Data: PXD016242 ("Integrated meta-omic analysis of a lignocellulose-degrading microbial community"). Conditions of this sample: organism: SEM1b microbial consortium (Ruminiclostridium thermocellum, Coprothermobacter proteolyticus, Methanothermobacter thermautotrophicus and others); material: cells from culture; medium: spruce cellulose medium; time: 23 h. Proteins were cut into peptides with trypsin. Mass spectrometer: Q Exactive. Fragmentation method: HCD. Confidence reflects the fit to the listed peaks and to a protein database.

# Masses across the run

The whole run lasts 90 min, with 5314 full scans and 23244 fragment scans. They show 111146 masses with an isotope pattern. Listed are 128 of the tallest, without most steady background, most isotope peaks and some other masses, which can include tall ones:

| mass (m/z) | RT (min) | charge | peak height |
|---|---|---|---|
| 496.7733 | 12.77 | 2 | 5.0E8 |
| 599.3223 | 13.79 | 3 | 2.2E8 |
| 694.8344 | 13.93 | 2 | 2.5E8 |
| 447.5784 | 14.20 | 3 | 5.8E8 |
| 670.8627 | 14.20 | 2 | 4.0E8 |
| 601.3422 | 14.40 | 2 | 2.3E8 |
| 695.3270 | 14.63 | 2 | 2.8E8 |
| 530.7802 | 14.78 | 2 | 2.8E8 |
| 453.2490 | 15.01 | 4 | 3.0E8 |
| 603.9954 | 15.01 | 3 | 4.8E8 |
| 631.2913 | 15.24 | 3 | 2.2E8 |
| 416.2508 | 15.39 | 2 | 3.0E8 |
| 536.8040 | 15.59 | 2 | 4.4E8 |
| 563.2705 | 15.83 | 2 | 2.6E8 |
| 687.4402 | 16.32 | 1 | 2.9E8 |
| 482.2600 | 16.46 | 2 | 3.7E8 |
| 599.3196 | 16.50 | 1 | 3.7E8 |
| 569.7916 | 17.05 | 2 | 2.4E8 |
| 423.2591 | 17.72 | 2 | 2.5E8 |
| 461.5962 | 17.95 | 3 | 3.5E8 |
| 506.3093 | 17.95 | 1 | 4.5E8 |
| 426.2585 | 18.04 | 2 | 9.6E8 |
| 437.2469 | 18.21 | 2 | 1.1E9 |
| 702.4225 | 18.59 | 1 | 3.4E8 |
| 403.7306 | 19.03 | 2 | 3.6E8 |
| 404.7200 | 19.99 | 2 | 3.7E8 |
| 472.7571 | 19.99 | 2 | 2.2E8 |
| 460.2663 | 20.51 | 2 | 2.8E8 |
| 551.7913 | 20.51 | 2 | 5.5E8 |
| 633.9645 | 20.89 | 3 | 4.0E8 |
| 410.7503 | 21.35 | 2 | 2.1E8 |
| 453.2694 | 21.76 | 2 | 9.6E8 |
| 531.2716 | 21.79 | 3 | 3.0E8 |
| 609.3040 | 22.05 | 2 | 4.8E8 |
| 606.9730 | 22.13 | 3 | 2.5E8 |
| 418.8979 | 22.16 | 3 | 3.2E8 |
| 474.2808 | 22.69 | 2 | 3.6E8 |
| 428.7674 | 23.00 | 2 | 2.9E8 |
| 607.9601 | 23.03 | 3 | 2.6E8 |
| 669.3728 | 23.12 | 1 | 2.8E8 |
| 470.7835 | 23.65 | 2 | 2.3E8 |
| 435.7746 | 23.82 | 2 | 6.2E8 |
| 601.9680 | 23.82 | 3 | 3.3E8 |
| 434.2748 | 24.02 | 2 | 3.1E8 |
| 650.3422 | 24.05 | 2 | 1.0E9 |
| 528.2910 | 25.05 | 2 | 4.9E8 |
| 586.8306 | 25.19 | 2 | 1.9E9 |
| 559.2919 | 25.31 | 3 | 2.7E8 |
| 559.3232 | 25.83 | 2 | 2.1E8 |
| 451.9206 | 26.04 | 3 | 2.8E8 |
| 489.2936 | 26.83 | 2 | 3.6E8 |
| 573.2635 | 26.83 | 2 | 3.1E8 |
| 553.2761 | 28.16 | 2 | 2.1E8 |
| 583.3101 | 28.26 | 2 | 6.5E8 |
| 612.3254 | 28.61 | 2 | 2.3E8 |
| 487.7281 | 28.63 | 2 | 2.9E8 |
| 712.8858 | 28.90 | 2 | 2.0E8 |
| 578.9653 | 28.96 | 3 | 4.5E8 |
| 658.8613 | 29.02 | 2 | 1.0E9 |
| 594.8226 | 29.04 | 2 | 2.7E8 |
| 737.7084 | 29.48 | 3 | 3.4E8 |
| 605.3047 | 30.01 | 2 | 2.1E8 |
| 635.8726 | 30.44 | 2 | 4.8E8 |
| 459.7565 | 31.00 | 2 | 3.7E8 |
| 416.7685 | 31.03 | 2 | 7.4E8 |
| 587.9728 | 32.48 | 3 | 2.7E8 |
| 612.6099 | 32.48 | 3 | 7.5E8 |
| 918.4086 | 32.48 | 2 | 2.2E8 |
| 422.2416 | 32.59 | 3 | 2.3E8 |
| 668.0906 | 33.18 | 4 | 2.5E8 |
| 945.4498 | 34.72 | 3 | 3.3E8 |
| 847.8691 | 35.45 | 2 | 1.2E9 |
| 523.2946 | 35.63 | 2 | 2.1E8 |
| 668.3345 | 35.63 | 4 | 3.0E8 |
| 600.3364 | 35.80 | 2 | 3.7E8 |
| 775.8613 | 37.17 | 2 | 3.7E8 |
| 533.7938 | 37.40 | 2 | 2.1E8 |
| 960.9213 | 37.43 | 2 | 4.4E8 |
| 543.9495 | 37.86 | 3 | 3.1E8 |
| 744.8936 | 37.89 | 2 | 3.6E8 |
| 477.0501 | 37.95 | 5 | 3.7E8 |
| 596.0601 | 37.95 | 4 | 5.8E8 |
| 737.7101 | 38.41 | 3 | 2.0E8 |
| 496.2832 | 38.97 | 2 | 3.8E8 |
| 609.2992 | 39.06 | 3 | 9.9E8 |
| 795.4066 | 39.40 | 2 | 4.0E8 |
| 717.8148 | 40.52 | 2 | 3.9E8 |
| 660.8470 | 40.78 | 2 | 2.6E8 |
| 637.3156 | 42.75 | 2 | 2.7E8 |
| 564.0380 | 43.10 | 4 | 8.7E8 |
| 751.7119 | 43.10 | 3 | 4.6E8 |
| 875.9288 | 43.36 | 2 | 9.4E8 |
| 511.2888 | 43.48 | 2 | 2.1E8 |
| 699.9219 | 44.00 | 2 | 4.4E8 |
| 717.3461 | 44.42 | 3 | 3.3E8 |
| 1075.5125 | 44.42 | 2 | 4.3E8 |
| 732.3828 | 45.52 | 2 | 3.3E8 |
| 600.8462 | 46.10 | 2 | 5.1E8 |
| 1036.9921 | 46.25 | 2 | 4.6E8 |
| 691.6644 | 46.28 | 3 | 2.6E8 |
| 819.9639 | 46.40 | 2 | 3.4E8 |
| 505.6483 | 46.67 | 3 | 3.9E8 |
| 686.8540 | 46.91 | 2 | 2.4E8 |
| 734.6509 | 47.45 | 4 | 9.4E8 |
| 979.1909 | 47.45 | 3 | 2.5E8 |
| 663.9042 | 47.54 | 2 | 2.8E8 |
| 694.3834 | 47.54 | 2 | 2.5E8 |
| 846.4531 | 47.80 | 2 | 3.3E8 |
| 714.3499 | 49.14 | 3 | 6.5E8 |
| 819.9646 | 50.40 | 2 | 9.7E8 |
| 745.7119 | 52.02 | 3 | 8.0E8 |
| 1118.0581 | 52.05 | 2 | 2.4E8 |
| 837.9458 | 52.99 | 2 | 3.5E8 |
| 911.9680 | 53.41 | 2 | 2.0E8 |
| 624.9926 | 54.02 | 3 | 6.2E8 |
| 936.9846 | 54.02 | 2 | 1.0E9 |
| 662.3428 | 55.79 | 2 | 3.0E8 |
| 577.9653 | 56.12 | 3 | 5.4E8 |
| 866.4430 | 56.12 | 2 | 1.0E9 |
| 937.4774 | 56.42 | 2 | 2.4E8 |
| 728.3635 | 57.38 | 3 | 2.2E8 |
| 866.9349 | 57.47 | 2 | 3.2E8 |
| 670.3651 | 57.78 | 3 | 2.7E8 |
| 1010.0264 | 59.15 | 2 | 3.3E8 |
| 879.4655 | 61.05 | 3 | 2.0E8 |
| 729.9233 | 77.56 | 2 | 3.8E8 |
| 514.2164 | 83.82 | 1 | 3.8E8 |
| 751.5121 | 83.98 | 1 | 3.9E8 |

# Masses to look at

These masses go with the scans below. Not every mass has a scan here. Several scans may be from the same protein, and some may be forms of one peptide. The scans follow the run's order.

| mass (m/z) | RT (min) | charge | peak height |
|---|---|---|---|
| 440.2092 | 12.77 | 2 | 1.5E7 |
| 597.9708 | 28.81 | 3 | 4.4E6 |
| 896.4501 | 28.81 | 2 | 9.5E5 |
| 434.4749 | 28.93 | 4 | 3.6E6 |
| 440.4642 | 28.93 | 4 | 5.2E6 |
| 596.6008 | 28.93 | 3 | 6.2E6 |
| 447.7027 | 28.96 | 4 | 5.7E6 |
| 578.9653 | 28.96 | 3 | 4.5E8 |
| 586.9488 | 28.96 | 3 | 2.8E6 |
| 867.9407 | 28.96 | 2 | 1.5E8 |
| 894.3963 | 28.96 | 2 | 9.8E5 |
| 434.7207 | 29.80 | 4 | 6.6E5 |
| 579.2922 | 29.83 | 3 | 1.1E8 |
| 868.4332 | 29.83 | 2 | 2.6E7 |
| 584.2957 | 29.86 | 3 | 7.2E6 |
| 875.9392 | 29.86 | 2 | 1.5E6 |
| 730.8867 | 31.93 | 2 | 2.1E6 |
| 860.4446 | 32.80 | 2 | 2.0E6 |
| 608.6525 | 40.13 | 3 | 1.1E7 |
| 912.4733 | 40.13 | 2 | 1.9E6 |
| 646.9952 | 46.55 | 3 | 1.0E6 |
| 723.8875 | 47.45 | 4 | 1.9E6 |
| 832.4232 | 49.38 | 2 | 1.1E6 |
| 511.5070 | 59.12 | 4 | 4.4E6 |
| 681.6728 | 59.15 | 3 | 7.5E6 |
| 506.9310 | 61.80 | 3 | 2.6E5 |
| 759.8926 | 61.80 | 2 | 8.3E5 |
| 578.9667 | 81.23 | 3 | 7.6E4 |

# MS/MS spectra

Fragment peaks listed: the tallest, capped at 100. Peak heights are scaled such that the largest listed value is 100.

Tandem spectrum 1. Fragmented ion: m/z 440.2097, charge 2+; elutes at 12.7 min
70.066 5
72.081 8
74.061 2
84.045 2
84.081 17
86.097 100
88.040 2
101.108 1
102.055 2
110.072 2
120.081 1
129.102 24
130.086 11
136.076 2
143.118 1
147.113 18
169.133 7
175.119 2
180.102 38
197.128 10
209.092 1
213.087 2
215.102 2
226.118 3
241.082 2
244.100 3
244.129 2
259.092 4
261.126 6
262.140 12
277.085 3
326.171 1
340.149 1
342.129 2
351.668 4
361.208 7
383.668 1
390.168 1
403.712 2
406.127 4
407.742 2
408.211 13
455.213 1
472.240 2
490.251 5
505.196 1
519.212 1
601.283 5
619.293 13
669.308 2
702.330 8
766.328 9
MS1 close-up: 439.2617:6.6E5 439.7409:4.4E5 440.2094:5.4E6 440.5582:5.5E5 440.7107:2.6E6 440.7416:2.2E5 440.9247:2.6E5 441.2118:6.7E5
Matched peaks:
86.097  imm. L/I
129.102  y1-H2O
147.113  y1
84.081  imm. K-NH3
619.293  y5
408.211  precursor-CH4SO²⁺
262.140  y2
130.086  y1-NH3
197.128  b2-CH4SO
766.328  y6
72.081  imm. V
702.330  y6-CH4SO
361.208  y3
261.126  b2
601.283  y5-H2O
490.251  y4
351.668  y6-CH4SO²⁺
406.127  int M[+15.9949]EE
259.092  int EE
277.085  int M[+15.9949]E
244.129  y2-H2O
102.055  imm. E
472.240  y4-H2O
669.308  b6-CH4SO
88.040  imm. D
84.045  imm. E-H2O
215.102  int VD
241.082  int EE-H2O
390.168  b3
326.171  b3-CH4SO
383.668  y6²⁺
455.213  b4-CH4SO
101.108  imm. K
519.212  b4
505.196  int M[+15.9949]EEV
Sequence: LM[+15.9949]EEVDK (prob. 0.99)
From: Elongation factor Tu (tuf, A3DJ00, Acetivibrio thermocellus)

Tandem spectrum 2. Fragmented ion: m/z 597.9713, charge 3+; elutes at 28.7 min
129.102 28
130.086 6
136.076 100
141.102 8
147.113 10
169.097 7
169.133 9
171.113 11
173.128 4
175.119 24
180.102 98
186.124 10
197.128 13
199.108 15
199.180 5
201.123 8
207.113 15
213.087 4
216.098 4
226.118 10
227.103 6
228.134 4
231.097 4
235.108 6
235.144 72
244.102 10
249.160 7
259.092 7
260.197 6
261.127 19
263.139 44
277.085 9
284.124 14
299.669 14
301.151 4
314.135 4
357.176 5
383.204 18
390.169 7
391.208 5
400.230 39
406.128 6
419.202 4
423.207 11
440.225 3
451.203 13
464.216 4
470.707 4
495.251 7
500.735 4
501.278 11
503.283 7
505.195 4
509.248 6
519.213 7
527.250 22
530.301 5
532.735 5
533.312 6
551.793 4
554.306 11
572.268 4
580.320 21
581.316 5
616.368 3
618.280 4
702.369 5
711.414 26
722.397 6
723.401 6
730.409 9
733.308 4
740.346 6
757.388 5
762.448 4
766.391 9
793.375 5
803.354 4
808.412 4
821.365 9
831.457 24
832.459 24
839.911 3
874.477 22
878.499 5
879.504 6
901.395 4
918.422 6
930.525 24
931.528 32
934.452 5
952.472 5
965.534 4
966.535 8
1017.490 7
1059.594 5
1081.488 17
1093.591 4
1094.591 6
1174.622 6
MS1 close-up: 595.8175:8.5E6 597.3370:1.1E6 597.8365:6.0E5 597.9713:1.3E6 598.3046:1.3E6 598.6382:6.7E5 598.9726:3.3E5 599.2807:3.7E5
Relative to scan 1, this peptide measures about 912.49 Da heavier. The peaks in common include that scan's b2, b3 and b4. Moved by the same mass, divided by the ion's charge: that scan's y1 to 1059.594 (y8 here), y2 to 1174.622 (y9 here), y6²⁺ to 839.911 (y13²⁺ here).
Matched peaks:
136.076  imm. Y
400.230  y3
711.414  y6
175.119  y1
874.477  y7
580.320  y5-H2O
261.127  b2
383.204  y3-NH3
1081.488  b8
299.669  y5²⁺
451.203  b7-NH3²⁺
197.128  b2-CH4SO
501.278  y4
766.391  y12²⁺
390.169  b3
1017.490  b8-CH4SO
519.213  b4
1174.622  y9
918.422  b7
406.128  int M[+15.9949]EE
1059.594  y8
532.735  b8-NH3²⁺
757.388  y12-H2O²⁺
530.301  y8²⁺
618.280  b5
901.395  b7-NH3
505.195  int M[+15.9949]EEV
733.308  b6
464.216  int DK[+57.0215]Y
839.911  y13²⁺
Sequence: LM[+15.9949]EEVDK[+57.0215]YIPTPQR (prob. 0.90)
From: Elongation factor Tu (tuf, A3DJ00, Acetivibrio thermocellus)

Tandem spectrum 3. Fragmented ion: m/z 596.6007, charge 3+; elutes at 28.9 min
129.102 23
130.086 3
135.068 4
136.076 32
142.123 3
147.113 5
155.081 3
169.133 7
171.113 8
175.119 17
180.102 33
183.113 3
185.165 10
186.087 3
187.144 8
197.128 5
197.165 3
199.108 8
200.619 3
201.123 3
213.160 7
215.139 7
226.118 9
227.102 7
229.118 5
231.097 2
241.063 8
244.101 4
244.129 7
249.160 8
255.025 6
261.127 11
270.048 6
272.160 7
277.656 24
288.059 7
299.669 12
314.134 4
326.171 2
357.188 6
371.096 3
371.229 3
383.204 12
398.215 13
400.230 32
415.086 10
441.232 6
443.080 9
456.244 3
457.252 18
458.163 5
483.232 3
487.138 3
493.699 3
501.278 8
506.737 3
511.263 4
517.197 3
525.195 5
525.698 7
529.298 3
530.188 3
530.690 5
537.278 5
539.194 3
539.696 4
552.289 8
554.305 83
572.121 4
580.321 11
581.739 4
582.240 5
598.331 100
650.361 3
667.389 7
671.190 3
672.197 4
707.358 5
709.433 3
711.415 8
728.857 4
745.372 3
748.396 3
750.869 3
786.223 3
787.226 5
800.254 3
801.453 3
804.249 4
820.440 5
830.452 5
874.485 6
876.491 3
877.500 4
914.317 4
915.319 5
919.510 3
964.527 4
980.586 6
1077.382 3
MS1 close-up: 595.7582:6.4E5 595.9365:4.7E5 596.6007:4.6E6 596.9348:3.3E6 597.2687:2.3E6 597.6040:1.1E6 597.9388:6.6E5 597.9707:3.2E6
Relative to scan 2, this peptide measures about 4.11 Da lighter. The peaks in common include scan 2's b2, y1, y3, y4, y5²⁺, y6 and y7. Moved by the same mass: scan 2's b7 to 914.317, b8 to 1077.382.
Matched peaks:
598.331  y5
136.076  imm. Y
400.230  y3
175.119  y1
383.204  y3-NH3
299.669  y5²⁺
261.127  b2
580.321  y5-H2O
415.086  a3
443.080  b3
711.415  y6
501.278  y4
874.485  y7
197.128  b2-CH4SO
539.696  b8²⁺ isotope
572.121  b4
914.317  b7
539.194  b8²⁺
671.190  b5
200.619  y3²⁺
530.188  b8-H2O²⁺
786.223  b6
1077.382  b8
Sequence: LM[+15.9949]EEVDKYIPTPQR with an iron(III) ion in place of three protons (+52.911 Da) (unlocalised) (prob. 0.90)
From: Elongation factor Tu (tuf, A3DJ00, Acetivibrio thermocellus)

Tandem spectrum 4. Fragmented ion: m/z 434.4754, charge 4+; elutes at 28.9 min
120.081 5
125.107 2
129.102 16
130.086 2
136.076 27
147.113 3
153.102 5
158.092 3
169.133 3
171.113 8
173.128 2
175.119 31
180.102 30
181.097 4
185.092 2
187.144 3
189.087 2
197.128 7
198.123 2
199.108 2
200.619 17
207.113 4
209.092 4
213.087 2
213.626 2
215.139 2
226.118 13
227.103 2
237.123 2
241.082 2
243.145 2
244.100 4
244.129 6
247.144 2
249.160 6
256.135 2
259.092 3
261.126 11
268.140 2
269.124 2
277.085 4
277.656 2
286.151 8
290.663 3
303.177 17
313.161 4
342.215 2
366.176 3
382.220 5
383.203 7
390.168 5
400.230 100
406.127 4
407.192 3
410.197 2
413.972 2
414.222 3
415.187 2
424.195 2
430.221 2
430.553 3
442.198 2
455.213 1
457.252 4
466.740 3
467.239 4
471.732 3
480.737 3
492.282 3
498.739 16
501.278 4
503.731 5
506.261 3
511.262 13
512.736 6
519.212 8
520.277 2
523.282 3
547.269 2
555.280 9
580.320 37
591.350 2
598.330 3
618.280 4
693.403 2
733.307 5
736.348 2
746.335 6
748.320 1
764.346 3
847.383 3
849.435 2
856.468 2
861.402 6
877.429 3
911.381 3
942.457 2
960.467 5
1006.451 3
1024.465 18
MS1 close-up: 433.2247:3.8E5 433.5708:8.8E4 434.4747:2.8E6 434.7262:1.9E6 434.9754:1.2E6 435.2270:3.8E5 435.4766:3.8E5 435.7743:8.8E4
Relative to scan 2, this peptide measures about 57.02 Da lighter. Shared peaks include that scan's b2, b3, b4, b5, b6, y1, y3 and y4. Moved by the same mass: that scan's b7 to 861.402, b8 to 1024.465.
Matched peaks:
400.230  y3
580.320  y5-H2O
175.119  y1
136.076  imm. Y
1024.465  b8
200.619  y3²⁺
303.177  y2
226.118  int PQ
261.126  b2
286.151  y2-NH3
171.113  int PT-CO
519.212  b4
383.203  y3-NH3
197.128  b2-CH4SO
244.129  int DK
861.402  b7
512.736  b8²⁺
503.731  b8-H2O²⁺
960.467  b8-CH4SO
390.168  b3
733.307  b6
382.220  y3-H2O
501.278  y4
277.085  int M[+15.9949]E
618.280  b5
181.097  int PT-H2O
406.127  int M[+15.9949]EE
407.192  int DKY
290.663  y5-H2O²⁺
259.092  int EE
158.092  y1-NH3
506.261  int VDKY
598.330  y5
1006.451  b8-H2O
199.108  int PT
856.468  y7-H2O
693.403  y6-H2O
198.123  int PQ-CO
241.082  int EE-H2O
520.277  int DKYI
430.221  precursor-NH3⁴⁺
455.213  b4-CH4SO
Sequence: LM[+15.9949]EEVDKYIPTPQR (prob. 0.99)
From: Elongation factor Tu (tuf, A3DJ00, Acetivibrio thermocellus)

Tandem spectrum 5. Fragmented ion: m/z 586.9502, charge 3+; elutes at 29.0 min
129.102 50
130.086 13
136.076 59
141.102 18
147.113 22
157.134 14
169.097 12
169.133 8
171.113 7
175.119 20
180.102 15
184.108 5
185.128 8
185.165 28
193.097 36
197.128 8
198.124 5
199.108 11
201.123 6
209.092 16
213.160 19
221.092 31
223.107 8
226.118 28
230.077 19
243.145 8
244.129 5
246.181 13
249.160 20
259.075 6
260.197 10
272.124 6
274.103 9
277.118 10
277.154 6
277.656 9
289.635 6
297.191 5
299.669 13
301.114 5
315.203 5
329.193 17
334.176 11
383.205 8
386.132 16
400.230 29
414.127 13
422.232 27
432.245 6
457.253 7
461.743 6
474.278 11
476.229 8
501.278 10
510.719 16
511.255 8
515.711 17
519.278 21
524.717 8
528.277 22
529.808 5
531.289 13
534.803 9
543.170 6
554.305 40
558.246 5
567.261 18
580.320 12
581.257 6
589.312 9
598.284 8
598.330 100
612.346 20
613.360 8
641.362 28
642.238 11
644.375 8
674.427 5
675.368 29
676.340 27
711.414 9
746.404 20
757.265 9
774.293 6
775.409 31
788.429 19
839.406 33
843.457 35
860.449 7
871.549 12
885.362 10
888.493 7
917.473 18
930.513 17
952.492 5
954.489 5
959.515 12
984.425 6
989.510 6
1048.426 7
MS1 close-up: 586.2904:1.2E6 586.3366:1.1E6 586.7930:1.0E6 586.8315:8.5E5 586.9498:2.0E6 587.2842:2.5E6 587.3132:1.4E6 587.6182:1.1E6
Against scan 4, this peptide measures about 23.96 Da heavier. Recurring here: scan 4's y1, y3, y4 and y5. Shifted by that mass: that scan's b3 to 414.127, b4 to 543.170, b5 to 642.238, b6 to 757.265, b7 to 885.362.
Matched peaks:
598.330  y5
136.076  imm. Y
400.230  y3
175.119  y1
515.711  b8-H2O²⁺
386.132  a3
299.669  y5²⁺
414.127  b3
580.320  y5-H2O
642.238  b5
885.362  b7
501.278  y4
757.265  b6
711.414  y6
197.128  b2-CH4SO
383.205  y3-NH3
524.717  b8²⁺
1048.426  b8
984.425  b8-CH4SO
543.170  b4
581.257  b9²⁺
Sequence: LM[+15.9949]EEVDKYIPTPQR and an aluminium ion in place of three protons (+23.958 Da), position not fixed by the fragments (prob. 0.90)
From: Elongation factor Tu (tuf, A3DJ00, Acetivibrio thermocellus)

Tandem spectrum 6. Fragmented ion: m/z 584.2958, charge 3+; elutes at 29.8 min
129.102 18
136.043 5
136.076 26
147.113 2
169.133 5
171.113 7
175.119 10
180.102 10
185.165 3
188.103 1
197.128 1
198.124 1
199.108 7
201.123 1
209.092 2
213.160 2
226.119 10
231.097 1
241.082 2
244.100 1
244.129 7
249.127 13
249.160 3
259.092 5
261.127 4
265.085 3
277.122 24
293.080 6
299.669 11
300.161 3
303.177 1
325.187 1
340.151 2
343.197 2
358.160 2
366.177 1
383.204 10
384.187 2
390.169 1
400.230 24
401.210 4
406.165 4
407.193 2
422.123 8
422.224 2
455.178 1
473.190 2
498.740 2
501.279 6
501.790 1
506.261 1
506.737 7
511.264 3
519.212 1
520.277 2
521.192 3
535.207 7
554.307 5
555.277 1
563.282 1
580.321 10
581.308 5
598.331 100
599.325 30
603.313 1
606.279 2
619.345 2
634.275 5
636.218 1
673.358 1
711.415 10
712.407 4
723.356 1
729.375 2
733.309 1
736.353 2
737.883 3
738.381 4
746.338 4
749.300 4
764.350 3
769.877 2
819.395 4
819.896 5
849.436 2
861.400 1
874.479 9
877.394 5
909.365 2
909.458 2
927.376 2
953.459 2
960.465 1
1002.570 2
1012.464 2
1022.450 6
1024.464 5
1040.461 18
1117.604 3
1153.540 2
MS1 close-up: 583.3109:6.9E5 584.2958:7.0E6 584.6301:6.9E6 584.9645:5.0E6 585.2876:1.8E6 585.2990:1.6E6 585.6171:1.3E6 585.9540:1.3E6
Compared with scan 4, the neutral mass is about 15.99 Da heavier. The peaks in common include that scan's y1, y2, y3, y4 and y5. Shifted by that mass: scan 4's b2 to 277.122, b3 to 406.165, b4 to 535.207, b5 to 634.275, b6 to 749.300.
Matched peaks:
598.331  y5
136.076  imm. Y
277.122  b2
400.230  y3
1040.461  b8
249.127  a2
299.669  y5²⁺
226.119  int PQ
175.119  y1
580.321  y5-H2O
383.204  y3-NH3
711.415  y6
874.479  y7
422.123  int M[+31.9898]EE
199.108  int PT
171.113  int PT-CO
244.129  int DK
535.207  b4
501.279  y4
293.080  int M[+31.9898]E
1022.450  b8-H2O
259.092  int EE
819.896  y13²⁺ isotope
581.308  y5-NH3
877.394  b7
634.275  b5
406.165  b3
738.381  y12²⁺ isotope
819.395  y13²⁺
749.300  b6
1117.604  y9
265.085  int M[+31.9898]E-CO
521.192  int M[+31.9898]EEV
737.883  y12²⁺
1153.540  b9
1012.464  a8
606.279  a5
358.160  int EEV
241.082  int EE-H2O
1002.570  y8
407.193  int DKY
340.151  int EEV-H2O
473.190  int EEVD
520.277  int DKYI
343.197  int VDK
231.097  int EE-CO
506.261  int VDKY
673.358  y11²⁺
501.790  y8²⁺
303.177  y2
198.124  int PQ-CO
Sequence: LM[+31.9898]EEVDKYIPTPQR (prob. 0.90)
From: Elongation factor Tu (tuf, A3DJ00, Acetivibrio thermocellus)

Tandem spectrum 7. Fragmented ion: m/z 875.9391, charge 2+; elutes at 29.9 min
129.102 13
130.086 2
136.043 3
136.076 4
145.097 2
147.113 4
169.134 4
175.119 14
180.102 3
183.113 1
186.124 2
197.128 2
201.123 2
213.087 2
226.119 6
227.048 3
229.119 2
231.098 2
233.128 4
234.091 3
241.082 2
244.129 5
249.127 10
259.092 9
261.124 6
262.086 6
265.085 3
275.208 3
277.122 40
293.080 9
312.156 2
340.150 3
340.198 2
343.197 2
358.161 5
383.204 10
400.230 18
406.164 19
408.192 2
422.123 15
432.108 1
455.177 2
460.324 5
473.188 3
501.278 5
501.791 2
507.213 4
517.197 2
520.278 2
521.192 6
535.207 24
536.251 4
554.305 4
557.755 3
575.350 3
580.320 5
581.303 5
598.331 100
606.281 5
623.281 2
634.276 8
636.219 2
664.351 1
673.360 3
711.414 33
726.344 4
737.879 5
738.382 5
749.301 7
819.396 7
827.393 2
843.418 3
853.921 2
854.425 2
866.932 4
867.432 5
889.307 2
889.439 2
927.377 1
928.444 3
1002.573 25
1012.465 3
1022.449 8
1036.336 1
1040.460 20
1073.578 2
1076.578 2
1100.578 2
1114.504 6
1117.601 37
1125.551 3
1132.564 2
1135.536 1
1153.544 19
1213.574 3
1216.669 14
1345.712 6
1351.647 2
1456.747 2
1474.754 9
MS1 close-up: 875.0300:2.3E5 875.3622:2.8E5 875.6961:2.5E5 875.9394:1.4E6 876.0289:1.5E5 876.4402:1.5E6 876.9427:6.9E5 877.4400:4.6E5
The same neutral mass as scan 6, at another charge and at about the same time. Recurring here: scan 6's y5, y6, y8, y8²⁺, y9, y11²⁺, y12²⁺ and y13²⁺.
Matched peaks:
598.331  y5
277.122  b2
1117.601  y9
711.414  y6
1002.573  y8
535.207  b4
1040.460  b8
1153.544  b9
406.164  b3
400.230  y3
422.123  int M[+31.9898]EE
1216.669  y10
175.119  y1
383.204  y3-NH3
249.127  a2
259.092  int EE
293.080  int M[+31.9898]E
1474.754  y12
1022.449  b8-H2O
634.276  b5
749.301  b6
819.396  y13²⁺
1345.712  y11
521.192  int M[+31.9898]EEV
226.119  int PQ
738.382  y12²⁺ isotope
867.432  precursor-NH3²⁺
581.303  y5-NH3
737.879  y12²⁺
244.129  int DK
606.281  a5
501.278  y4
580.320  y5-H2O
358.161  int EEV
507.213  a4
136.076  imm. Y
866.932  precursor-H2O²⁺
673.360  y11²⁺
1012.465  a8
473.188  int EEVD
265.085  int M[+31.9898]E-CO
1125.551  a9
340.150  int EEV-H2O
201.123  int EV-CO
517.197  b4-H2O
241.082  int EE-H2O
229.119  int EV
231.098  int EE-CO
343.197  int VDK
501.791  y8²⁺
1351.647  b11
520.278  int DKYI
1100.578  y9-NH3
1456.747  y12-H2O
664.351  y11-H2O²⁺
1135.536  b9-H2O
Sequence: LM[+31.9898]EEVDKYIPTPQR (prob. 0.90)
From: Elongation factor Tu (tuf, A3DJ00, Acetivibrio thermocellus)

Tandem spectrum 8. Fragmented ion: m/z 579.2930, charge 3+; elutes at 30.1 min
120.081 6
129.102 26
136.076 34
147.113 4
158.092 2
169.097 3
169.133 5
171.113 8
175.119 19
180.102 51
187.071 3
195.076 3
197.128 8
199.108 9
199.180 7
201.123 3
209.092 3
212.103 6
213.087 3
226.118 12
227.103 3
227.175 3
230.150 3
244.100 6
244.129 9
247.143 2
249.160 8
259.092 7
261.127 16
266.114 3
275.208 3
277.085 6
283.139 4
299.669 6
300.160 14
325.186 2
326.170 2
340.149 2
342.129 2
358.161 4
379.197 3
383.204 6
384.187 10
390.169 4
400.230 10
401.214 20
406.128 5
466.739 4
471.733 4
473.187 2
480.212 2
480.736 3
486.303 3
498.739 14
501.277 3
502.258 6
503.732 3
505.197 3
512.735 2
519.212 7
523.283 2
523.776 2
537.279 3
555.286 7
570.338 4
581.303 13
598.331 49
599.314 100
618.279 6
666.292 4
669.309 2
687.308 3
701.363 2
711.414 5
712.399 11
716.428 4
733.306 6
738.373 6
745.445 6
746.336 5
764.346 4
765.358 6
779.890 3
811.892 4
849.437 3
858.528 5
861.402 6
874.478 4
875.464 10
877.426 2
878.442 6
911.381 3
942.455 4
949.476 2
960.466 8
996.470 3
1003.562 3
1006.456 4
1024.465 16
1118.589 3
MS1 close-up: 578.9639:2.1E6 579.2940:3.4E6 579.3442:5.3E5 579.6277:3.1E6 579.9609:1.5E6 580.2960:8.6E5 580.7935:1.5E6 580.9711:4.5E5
Relative to scan 4, the neutral mass is about 0.98 Da heavier. Shared peaks include scan 4's b3, b4, b5, b6, b7, b8, b8²⁺ and y1. Shifted by that mass: scan 4's y3 to 401.214, y4 to 502.258, y5 to 599.314.
Matched peaks:
599.314  y5
136.076  imm. Y
401.214  y3
175.119  y1
261.127  b2
1024.465  b8
300.160  y5²⁺
581.303  y5-H2O
712.399  y6
875.464  y7
384.187  y3-NH3
199.108  int PT
244.129  int DK
197.128  b2-CH4SO
960.466  b8-CH4SO
171.113  int PT-CO
519.212  b4
259.092  int EE
861.402  b7
618.279  b5
733.306  b6
738.373  y12²⁺
502.258  y4
277.085  int M[+15.9949]E
383.204  y3-H2O
406.128  int M[+15.9949]EE
390.169  b3
811.892  y13²⁺
358.161  int EEV
1006.456  b8-H2O
503.732  b8-H2O²⁺
227.103  int PQ[+0.9840]
1118.589  y9
1003.562  y8
779.890  y13-CH4SO²⁺
505.197  int M[+15.9949]EEV
996.470  a8
669.309  b6-CH4SO
512.735  b8²⁺
340.149  int EEV-H2O
326.170  b3-CH4SO
158.092  y1-NH3
473.187  int EEVD
Sequence: LM[+15.9949]EEVDKYIPTPQ[+0.9840]R (prob. 0.95)
From: Elongation factor Tu (tuf, A3DJ00, Acetivibrio thermocellus)

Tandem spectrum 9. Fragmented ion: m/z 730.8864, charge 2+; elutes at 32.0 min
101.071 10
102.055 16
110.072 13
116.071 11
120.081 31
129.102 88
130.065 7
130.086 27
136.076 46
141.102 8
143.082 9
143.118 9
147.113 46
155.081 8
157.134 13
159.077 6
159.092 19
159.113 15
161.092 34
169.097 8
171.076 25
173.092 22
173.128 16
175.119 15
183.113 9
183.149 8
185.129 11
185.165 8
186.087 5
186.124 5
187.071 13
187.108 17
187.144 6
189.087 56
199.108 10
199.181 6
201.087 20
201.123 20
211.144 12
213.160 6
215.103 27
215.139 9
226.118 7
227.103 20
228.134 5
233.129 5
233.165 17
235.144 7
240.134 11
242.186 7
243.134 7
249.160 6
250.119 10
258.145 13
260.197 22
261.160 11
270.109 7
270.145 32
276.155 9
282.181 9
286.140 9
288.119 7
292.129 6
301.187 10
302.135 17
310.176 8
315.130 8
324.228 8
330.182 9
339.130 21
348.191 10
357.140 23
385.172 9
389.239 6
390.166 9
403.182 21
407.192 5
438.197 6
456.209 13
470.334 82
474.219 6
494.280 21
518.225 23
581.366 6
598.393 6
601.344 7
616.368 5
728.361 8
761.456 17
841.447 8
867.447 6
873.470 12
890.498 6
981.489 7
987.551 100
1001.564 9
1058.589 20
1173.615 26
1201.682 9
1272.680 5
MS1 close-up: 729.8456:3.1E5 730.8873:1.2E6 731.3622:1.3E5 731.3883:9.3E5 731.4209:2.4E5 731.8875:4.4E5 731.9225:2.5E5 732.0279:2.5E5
Matched peaks:
987.551  y8
129.102  y1-H2O
470.334  y4
189.087  b2
147.113  y1
136.076  imm. Y
161.092  a2
270.145  b3-H2O
130.086  y1-NH3
215.103  int VD
1173.615  y10
171.076  b2-H2O
518.225  int PEYQ
260.197  y2
403.182  b4
494.280  y8²⁺
227.103  int PE
1058.589  y9
187.108  int SV
302.135  int SVD
761.456  y6
102.055  imm. E
159.113  int SV-CO
187.071  int DA
456.209  b5-H2O
211.144  int PI
873.470  y7-NH3
101.071  imm. Q
199.108  int PE-CO
385.172  b4-H2O
390.166  int PEY
286.140  int VDA
183.149  int PI-CO
324.228  int PIL
141.102  int AP-CO
169.097  int AP
728.361  int PEYQPI
242.186  y2-H2O
226.118  int QP
581.366  y5-NH3
890.498  y7
292.129  int YQ
474.219  b5
159.077  int DA-CO
598.393  y5
1272.680  y11
Sequence: TSVDAPEYQPILK (prob. 0.99)
From: Elongation factor Tu (tuf, A3DJ00, Acetivibrio thermocellus)

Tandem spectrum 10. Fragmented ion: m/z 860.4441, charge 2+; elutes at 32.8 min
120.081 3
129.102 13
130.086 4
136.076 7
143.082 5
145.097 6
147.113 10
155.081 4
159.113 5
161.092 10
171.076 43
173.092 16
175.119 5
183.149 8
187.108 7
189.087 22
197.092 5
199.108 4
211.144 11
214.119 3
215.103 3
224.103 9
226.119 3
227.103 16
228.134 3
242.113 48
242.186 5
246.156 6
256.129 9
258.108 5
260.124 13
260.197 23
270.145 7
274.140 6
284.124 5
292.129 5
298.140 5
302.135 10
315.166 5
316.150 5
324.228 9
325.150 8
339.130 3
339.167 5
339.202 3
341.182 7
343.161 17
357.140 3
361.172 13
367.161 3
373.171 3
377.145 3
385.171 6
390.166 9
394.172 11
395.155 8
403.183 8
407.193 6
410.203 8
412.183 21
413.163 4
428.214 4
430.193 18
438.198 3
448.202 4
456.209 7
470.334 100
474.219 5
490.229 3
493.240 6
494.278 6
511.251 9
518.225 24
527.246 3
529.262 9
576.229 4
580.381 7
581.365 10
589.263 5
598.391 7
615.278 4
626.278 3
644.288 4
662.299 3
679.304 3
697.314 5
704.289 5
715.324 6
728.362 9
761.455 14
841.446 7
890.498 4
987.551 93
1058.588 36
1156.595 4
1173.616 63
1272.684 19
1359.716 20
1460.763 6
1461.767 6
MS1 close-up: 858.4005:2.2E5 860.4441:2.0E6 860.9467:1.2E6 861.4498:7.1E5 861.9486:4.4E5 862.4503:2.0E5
Compared with scan 9, this peptide measures about 259.12 Da heavier. The peaks in common include that scan's y5, y6, y7, y8, y8²⁺, y9, y10 and y11. Moved by the same mass: scan 9's b2 to 448.202 (b5 here), b4 to 662.299 (b7 here).
Matched peaks:
470.334  y4
987.551  y8
1173.616  y10
242.113  b3-H2O
171.076  b2-H2O
1058.588  y9
518.225  int PEYQ
260.197  y2
189.087  b2
1359.716  y12
1272.684  y11
430.193  b5-H2O
343.161  b4-H2O
227.103  int PE
173.092  int TA
761.455  y6
361.172  b4
129.102  y1-H2O
260.124  b3
211.144  int PI
147.113  y1
581.365  y5-NH3
302.135  int SVD
161.092  a2
390.166  int PEY
529.262  b6-H2O
256.129  int TAT-H2O
324.228  int PIL
728.362  int PEYQPI
403.183  int TSVD
183.149  int PI-CO
136.076  imm. Y
598.391  y5
187.108  int SV
1461.767  y13 isotope
274.140  int TAT
1460.763  y13
715.324  b8-H2O
145.097  int TA-CO
494.278  y8²⁺
242.186  y2-H2O
284.124  int DAP
159.113  int SV-CO
292.129  int YQ
298.140  int APE
199.108  int PE-CO
130.086  y1-NH3
644.288  b7-H2O
155.081  int TA-H2O
1156.595  y10-NH3
615.278  int PEYQP
890.498  y7
448.202  b5
662.299  b7
339.202  int QPI
226.119  int QP
215.103  int VD
373.171  int SVDA
Sequence: STATSVDAPEYQPILK (prob. 0.99)
From: Elongation factor Tu (tuf, A3DJ00, Acetivibrio thermocellus)

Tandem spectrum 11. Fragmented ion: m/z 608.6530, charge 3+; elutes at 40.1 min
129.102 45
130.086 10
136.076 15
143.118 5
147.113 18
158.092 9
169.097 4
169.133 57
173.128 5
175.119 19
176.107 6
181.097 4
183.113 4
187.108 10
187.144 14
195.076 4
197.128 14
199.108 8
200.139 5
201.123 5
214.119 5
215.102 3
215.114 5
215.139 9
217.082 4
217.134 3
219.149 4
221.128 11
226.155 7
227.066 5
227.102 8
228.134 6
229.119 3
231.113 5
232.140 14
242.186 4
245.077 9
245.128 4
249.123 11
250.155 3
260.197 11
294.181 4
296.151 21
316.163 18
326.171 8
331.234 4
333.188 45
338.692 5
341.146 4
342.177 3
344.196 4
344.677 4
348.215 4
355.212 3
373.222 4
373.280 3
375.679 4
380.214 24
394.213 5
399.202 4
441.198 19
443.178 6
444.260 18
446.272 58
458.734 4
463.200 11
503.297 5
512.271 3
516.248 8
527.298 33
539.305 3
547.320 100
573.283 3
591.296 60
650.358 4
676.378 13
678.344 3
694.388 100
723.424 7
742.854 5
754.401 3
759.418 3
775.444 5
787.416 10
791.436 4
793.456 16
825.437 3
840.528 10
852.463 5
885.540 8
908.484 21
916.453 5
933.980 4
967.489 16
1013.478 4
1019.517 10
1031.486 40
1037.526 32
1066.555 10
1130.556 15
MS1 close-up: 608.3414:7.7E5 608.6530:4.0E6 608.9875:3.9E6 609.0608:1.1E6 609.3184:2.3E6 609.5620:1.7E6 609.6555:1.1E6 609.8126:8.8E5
Matched peaks:
694.388  y6
547.320  y5
591.296  b5
446.272  y4
169.133  int PV-CO
333.188  y3
1031.486  b9
527.298  b5-CH4SO
1037.526  y9
908.484  y8
296.151  b5²⁺
441.198  int PVED
175.119  y1
444.260  b4
316.163  y3-NH3
967.489  b9-CH4SO
793.456  y7
1130.556  b10
187.144  int TI-CO
197.128  int PV
232.140  y2
676.378  y6-H2O
221.128  int FT-CO
249.123  int FT
463.200  int PFAM[+15.9949]
187.108  int DV-CO
1066.555  b10-CH4SO
787.416  b7
1019.517  y9-H2O
158.092  y1-NH3
245.077  int ED
215.139  int TI
326.171  int PVE
516.248  b9²⁺
226.155  b2
723.424  b7-CH4SO
394.213  b7²⁺
916.453  b8
215.114  y2-NH3
214.119  b4-NH3²⁺
227.066  int ED-H2O
338.692  y6-H2O²⁺
231.113  int FT-H2O
852.463  b8-CH4SO
775.444  y7-H2O
201.123  int VE-CO
458.734  b8²⁺
245.128  int PF
1013.478  b9-H2O
344.677  b6²⁺
217.082  int ED-CO
373.222  b3
229.119  int VE
215.102  int DV
217.134  int PF-CO
355.212  b3-H2O
759.418  a7
573.283  b5-H2O
Sequence: KPFAM[+15.9949]PVEDVFTITGR (prob. 0.99)
From: Elongation factor Tu (tuf, A3DJ00, Acetivibrio thermocellus)

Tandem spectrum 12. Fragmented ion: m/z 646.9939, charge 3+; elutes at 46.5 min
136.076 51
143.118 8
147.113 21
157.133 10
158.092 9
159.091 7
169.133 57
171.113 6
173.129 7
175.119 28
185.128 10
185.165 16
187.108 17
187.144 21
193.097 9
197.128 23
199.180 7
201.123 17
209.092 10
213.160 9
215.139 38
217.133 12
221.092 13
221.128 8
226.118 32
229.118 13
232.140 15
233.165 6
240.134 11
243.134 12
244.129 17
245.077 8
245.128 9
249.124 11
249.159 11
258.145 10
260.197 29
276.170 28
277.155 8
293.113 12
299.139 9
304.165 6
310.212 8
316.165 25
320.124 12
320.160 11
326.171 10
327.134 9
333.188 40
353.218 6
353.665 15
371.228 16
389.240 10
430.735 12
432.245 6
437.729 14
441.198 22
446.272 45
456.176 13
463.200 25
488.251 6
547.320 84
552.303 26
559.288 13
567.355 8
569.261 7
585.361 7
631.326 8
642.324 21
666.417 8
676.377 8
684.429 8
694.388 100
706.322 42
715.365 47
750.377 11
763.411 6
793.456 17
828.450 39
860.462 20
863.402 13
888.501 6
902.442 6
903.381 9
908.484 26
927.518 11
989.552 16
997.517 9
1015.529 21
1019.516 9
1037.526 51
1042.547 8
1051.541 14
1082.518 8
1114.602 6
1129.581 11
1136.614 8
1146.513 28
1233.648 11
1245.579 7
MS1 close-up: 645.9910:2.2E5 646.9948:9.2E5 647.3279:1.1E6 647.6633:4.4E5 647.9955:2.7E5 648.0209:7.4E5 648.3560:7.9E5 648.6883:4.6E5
Against scan 11, the neutral mass is about 115.02 Da heavier. The peaks in common include scan 11's y2, y3, y4, y5, y6, y7, y8 and y9. Moved by the same mass, divided by the ion's charge: scan 11's b3 to 488.251 (b4 here), b4 to 559.288 (b5 here), b5 to 706.322 (b6 here), b5²⁺ to 353.665 (b6²⁺ here), b7 to 902.442 (b8 here).
Matched peaks:
694.388  y6
547.320  y5
1037.526  y9
446.272  y4
706.322  b6
333.188  y3
226.118  b2-H2O
1146.513  b10
175.119  y1
908.484  y8
463.200  int PFAM[+15.9949]
316.165  y3-NH3
441.198  int PVED
642.324  b6-CH4SO
244.129  b2
793.456  y7
232.140  y2
353.665  b6²⁺
559.288  b5
1233.648  y11
326.171  int PVE
1019.516  y9-H2O
158.092  y1-NH3
676.377  y6-H2O
1082.518  b10-CH4SO
1245.579  b11
902.442  b8
488.251  b4
Sequence: DKPFAM[+15.9949]PVEDVFTITGR (prob. 0.99)
From: Elongation factor Tu (tuf, A3DJ00, Acetivibrio thermocellus)

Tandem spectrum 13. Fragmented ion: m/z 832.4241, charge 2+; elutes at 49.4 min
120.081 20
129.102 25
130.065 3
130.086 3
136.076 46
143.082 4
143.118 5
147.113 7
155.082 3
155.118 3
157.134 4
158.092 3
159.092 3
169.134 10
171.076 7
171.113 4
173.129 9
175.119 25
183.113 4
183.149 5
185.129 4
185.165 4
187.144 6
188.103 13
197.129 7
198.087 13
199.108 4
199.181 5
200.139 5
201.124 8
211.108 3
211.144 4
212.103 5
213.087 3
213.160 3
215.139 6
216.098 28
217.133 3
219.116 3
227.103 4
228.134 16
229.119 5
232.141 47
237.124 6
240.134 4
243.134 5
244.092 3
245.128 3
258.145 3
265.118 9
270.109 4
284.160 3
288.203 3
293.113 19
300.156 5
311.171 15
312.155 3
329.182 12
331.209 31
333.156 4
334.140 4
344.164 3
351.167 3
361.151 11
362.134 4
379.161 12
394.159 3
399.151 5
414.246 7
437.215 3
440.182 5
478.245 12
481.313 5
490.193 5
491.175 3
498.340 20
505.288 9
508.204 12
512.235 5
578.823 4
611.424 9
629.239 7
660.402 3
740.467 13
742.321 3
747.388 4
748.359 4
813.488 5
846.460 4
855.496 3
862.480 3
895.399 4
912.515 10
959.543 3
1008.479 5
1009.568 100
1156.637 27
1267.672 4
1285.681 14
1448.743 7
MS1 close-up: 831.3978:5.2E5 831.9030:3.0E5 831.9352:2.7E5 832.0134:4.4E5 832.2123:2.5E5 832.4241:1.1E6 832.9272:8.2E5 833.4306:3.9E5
Matched peaks:
1009.568  y9
136.076  imm. Y
216.098  b2
1156.637  y10
175.119  y1
498.340  y4
120.081  imm. F
293.113  int YE
1285.681  y11
188.103  a2
740.467  y6
198.087  b2-H2O
508.204  b4
379.161  b3
361.151  b3-H2O
912.515  y8
505.288  y9²⁺
265.118  int TY
611.424  y5
1448.743  y12
237.124  int TY-CO
215.139  int EI-CO
399.151  int PGDE
183.149  int IP-CO
490.193  b4-H2O
481.313  y4-NH3
243.134  int EI
440.182  int YEF
512.235  int PGDEI
270.109  int PGD
578.823  y10²⁺
211.144  int IP
362.134  b3-NH3
1267.672  y11-H2O
351.167  a3
394.159  int TYE
245.128  int FP
288.203  y2
217.133  int FP-CO
491.175  b4-NH3
158.092  y1-NH3
155.082  int PG
855.496  y7
Sequence: NTYEFPGDEIPIIR (prob. 0.99)
From: Elongation factor Tu (tuf, A3DJ00, Acetivibrio thermocellus)

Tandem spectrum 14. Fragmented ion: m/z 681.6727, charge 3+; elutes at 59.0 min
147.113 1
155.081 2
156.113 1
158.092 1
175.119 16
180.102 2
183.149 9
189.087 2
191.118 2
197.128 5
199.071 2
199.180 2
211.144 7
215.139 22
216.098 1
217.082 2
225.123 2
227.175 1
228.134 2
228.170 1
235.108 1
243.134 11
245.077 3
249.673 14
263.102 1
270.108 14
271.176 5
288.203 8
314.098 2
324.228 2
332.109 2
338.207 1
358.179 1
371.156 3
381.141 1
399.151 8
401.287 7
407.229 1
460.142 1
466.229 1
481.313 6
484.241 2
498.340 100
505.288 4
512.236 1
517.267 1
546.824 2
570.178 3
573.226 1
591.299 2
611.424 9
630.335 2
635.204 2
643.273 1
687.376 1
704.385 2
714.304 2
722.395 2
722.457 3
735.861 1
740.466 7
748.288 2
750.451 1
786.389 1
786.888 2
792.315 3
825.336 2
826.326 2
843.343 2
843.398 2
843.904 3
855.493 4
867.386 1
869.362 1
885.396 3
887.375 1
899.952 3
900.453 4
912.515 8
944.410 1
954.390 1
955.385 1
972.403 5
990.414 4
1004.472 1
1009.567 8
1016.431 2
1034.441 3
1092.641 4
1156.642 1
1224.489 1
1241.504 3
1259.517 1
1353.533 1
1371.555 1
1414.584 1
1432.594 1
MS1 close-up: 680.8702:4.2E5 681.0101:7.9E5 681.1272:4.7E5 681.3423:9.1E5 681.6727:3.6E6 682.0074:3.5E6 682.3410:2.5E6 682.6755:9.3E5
Relative to scan 13, this peptide measures about 379.16 Da heavier. The peaks in common include that scan's y4, y5, y6, y7, y8, y9, y9²⁺ and y10. Moved by the same mass: that scan's b4 to 887.375 (b7 here).
Matched peaks:
498.340  y4
215.139  a2
175.119  y1
270.108  int PGD
249.673  y4²⁺
243.134  b2
611.424  y5
183.149  int IP-CO
1009.567  y9
912.515  y8
288.203  y2
399.151  int PGDE
401.287  y3
211.144  int IP
740.466  y6
481.313  y4-NH3
271.176  y2-NH3
505.288  y9²⁺
855.493  y7
722.457  y6-H2O
245.077  int DE
1034.441  b8
1016.431  b8-H2O
228.134  int LN
225.123  b2-H2O
217.082  int DE-CO
324.228  int IPI
199.180  int LL-CO
155.081  int PG
887.375  b7
512.236  int PGDEI
869.362  b7-H2O
338.207  b3-H2O
158.092  y1-NH3
216.098  int NT
1414.584  b12-H2O
227.175  int LL
1156.642  y10
1432.594  b12
Sequence: ELLNTYEFPGDEIPIIR plus an aluminium ion in place of three protons (+23.958 Da), site not determined (prob. 0.90)
From: Elongation factor Tu (tuf, A3DJ00, Acetivibrio thermocellus)

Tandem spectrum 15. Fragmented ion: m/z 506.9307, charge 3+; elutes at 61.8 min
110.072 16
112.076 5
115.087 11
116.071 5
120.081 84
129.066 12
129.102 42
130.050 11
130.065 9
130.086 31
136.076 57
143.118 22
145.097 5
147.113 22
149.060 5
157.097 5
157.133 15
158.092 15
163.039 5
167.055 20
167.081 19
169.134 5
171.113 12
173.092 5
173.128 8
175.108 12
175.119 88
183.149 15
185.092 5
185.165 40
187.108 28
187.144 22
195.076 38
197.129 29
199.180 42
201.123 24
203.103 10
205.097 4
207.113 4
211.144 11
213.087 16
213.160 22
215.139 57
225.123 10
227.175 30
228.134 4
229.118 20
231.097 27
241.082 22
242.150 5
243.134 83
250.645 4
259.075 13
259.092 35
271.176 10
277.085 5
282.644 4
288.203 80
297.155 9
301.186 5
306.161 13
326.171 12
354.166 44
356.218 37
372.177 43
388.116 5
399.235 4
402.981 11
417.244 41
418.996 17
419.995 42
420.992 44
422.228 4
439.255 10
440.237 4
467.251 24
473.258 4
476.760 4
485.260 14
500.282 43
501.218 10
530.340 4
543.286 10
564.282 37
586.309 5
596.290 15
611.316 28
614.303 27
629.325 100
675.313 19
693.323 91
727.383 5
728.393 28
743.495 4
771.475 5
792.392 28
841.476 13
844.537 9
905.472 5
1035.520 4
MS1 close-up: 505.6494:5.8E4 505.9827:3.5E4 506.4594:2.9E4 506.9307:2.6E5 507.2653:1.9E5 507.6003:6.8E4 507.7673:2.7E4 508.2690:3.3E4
Matched peaks:
629.325  y5-CH4SO
693.323  y5
175.119  y1
288.203  y2
354.166  b3-H2O
500.282  y4-CH4SO
372.177  b3
417.244  y3
356.218  int ELL
564.282  y4
259.092  b2
728.393  y6-CH4SO
792.392  y6
231.097  a2
614.303  b5
467.251  b4-H2O
241.082  b2-H2O
675.313  y5-H2O
158.092  y1-NH3
596.290  b5-H2O
485.260  b4
841.476  y7-CH4SO
271.176  y2-NH3
905.472  y7
586.309  a5
727.383  b6
250.645  y4-CH4SO²⁺
282.644  y4²⁺
399.235  y3-H2O
Sequence: EELLELVEM[+15.9949]EIR (prob. 0.99)
From: Elongation factor Tu (tuf, A3DJ00, Acetivibrio thermocellus)

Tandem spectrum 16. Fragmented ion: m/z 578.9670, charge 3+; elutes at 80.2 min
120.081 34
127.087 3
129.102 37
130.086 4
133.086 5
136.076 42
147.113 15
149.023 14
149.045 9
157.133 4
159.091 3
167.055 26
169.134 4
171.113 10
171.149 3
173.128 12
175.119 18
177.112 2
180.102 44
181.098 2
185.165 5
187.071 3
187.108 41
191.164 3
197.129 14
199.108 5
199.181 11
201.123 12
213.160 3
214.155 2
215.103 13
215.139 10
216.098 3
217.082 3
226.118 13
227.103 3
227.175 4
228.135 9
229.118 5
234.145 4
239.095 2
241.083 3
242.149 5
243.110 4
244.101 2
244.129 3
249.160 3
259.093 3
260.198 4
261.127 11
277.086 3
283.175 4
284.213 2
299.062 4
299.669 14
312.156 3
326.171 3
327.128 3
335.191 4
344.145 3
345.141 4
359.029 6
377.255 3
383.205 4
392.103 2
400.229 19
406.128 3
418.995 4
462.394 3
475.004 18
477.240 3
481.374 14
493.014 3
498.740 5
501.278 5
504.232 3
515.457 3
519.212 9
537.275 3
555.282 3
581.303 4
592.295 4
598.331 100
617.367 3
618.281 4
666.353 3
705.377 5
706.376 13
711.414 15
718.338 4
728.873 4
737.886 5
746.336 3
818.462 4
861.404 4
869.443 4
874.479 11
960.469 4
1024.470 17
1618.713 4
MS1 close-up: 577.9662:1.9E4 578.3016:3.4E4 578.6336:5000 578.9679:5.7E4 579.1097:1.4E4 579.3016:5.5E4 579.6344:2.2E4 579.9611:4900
Same neutral mass as scan 4, in a different charge state, but 51 min later. The peaks in common include scan 4's b4, b5, b7, b8, y1, y3, y4 and y5.
Matched peaks:
598.331  y5
136.076  imm. Y
400.229  y3
175.119  y1
1024.470  b8
711.414  y6
197.129  b2-CH4SO
299.669  y5²⁺
261.127  b2
874.479  y7
519.212  b4
501.278  y4
737.886  y12²⁺
618.281  b5
383.205  y3-NH3
861.404  b7
581.303  y5-NH3
728.873  y12-H2O²⁺
960.469  b8-CH4SO
406.128  int M[+15.9949]EE
326.171  b3-CH4SO
344.145  int EVD
Sequence: LM[+15.9949]EEVDKYIPTPQR (prob. 0.99)
From: Elongation factor Tu (tuf, A3DJ00, Acetivibrio thermocellus)

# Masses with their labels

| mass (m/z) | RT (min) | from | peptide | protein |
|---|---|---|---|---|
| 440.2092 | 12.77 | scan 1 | LM[+15.9949]EEVDK | tuf |
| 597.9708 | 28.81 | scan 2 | LM[+15.9949]EEVDK[+57.0215]YIPTPQR | tuf |
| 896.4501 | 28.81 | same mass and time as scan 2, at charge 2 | LM[+15.9949]EEVDK[+57.0215]YIPTPQR | tuf |
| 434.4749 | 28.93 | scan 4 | LM[+15.9949]EEVDKYIPTPQR | tuf |
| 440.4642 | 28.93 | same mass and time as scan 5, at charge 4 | LM[+15.9949]EEVDKYIPTPQR + an aluminium ion in place of three protons (+23.958 Da) (site open) | tuf |
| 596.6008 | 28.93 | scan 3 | LM[+15.9949]EEVDKYIPTPQR with an iron(III) ion in place of three protons (+52.911 Da) (unlocalised) | tuf |
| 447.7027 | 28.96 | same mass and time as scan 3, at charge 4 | LM[+15.9949]EEVDKYIPTPQR plus an iron(III) ion in place of three protons (+52.911 Da), site not determined | tuf |
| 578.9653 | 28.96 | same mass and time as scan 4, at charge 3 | LM[+15.9949]EEVDKYIPTPQR | tuf |
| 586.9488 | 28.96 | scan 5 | LM[+15.9949]EEVDKYIPTPQR with an aluminium ion in place of three protons (+23.958 Da); the site is not settled | tuf |
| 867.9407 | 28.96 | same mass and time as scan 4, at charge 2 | LM[+15.9949]EEVDKYIPTPQR | tuf |
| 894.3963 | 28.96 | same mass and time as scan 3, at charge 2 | LM[+15.9949]EEVDKYIPTPQR with an iron(III) ion in place of three protons (+52.911 Da) (unlocalised) | tuf |
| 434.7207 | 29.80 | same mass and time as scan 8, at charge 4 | LM[+15.9949]EEVDKYIPTPQ[+0.9840]R | tuf |
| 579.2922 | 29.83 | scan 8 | LM[+15.9949]EEVDKYIPTPQ[+0.9840]R | tuf |
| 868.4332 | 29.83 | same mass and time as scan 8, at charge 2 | LM[+15.9949]EEVDKYIPTPQ[+0.9840]R | tuf |
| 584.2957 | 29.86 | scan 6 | LM[+31.9898]EEVDKYIPTPQR | tuf |
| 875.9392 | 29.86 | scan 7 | LM[+31.9898]EEVDKYIPTPQR | tuf |
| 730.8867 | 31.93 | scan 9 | TSVDAPEYQPILK | tuf |
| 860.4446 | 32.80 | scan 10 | STATSVDAPEYQPILK | tuf |
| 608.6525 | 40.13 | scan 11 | KPFAM[+15.9949]PVEDVFTITGR | tuf |
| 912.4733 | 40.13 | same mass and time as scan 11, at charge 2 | KPFAM[+15.9949]PVEDVFTITGR | tuf |
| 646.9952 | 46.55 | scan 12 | DKPFAM[+15.9949]PVEDVFTITGR | tuf |
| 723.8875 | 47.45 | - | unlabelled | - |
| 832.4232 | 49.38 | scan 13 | NTYEFPGDEIPIIR | tuf |
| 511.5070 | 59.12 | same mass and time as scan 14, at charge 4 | ELLNTYEFPGDEIPIIR + an aluminium ion in place of three protons (+23.958 Da) (site open) | tuf |
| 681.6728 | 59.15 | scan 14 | ELLNTYEFPGDEIPIIR and an aluminium ion in place of three protons (+23.958 Da), position not fixed by the fragments | tuf |
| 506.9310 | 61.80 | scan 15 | EELLELVEM[+15.9949]EIR | tuf |
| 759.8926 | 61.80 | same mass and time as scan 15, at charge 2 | EELLELVEM[+15.9949]EIR | tuf |
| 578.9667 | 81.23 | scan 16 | LM[+15.9949]EEVDKYIPTPQR | tuf |

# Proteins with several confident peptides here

- Scans 1, 2, 3, 4, 5, 6, 7, 8, 9, 10, 11, 12, 13, 14, 15 and 16: 9 peptides of Elongation factor Tu (tuf, A3DJ00, Acetivibrio thermocellus). These scans cover residues 144-172, 181-210 and 213-229 of its 400 residues.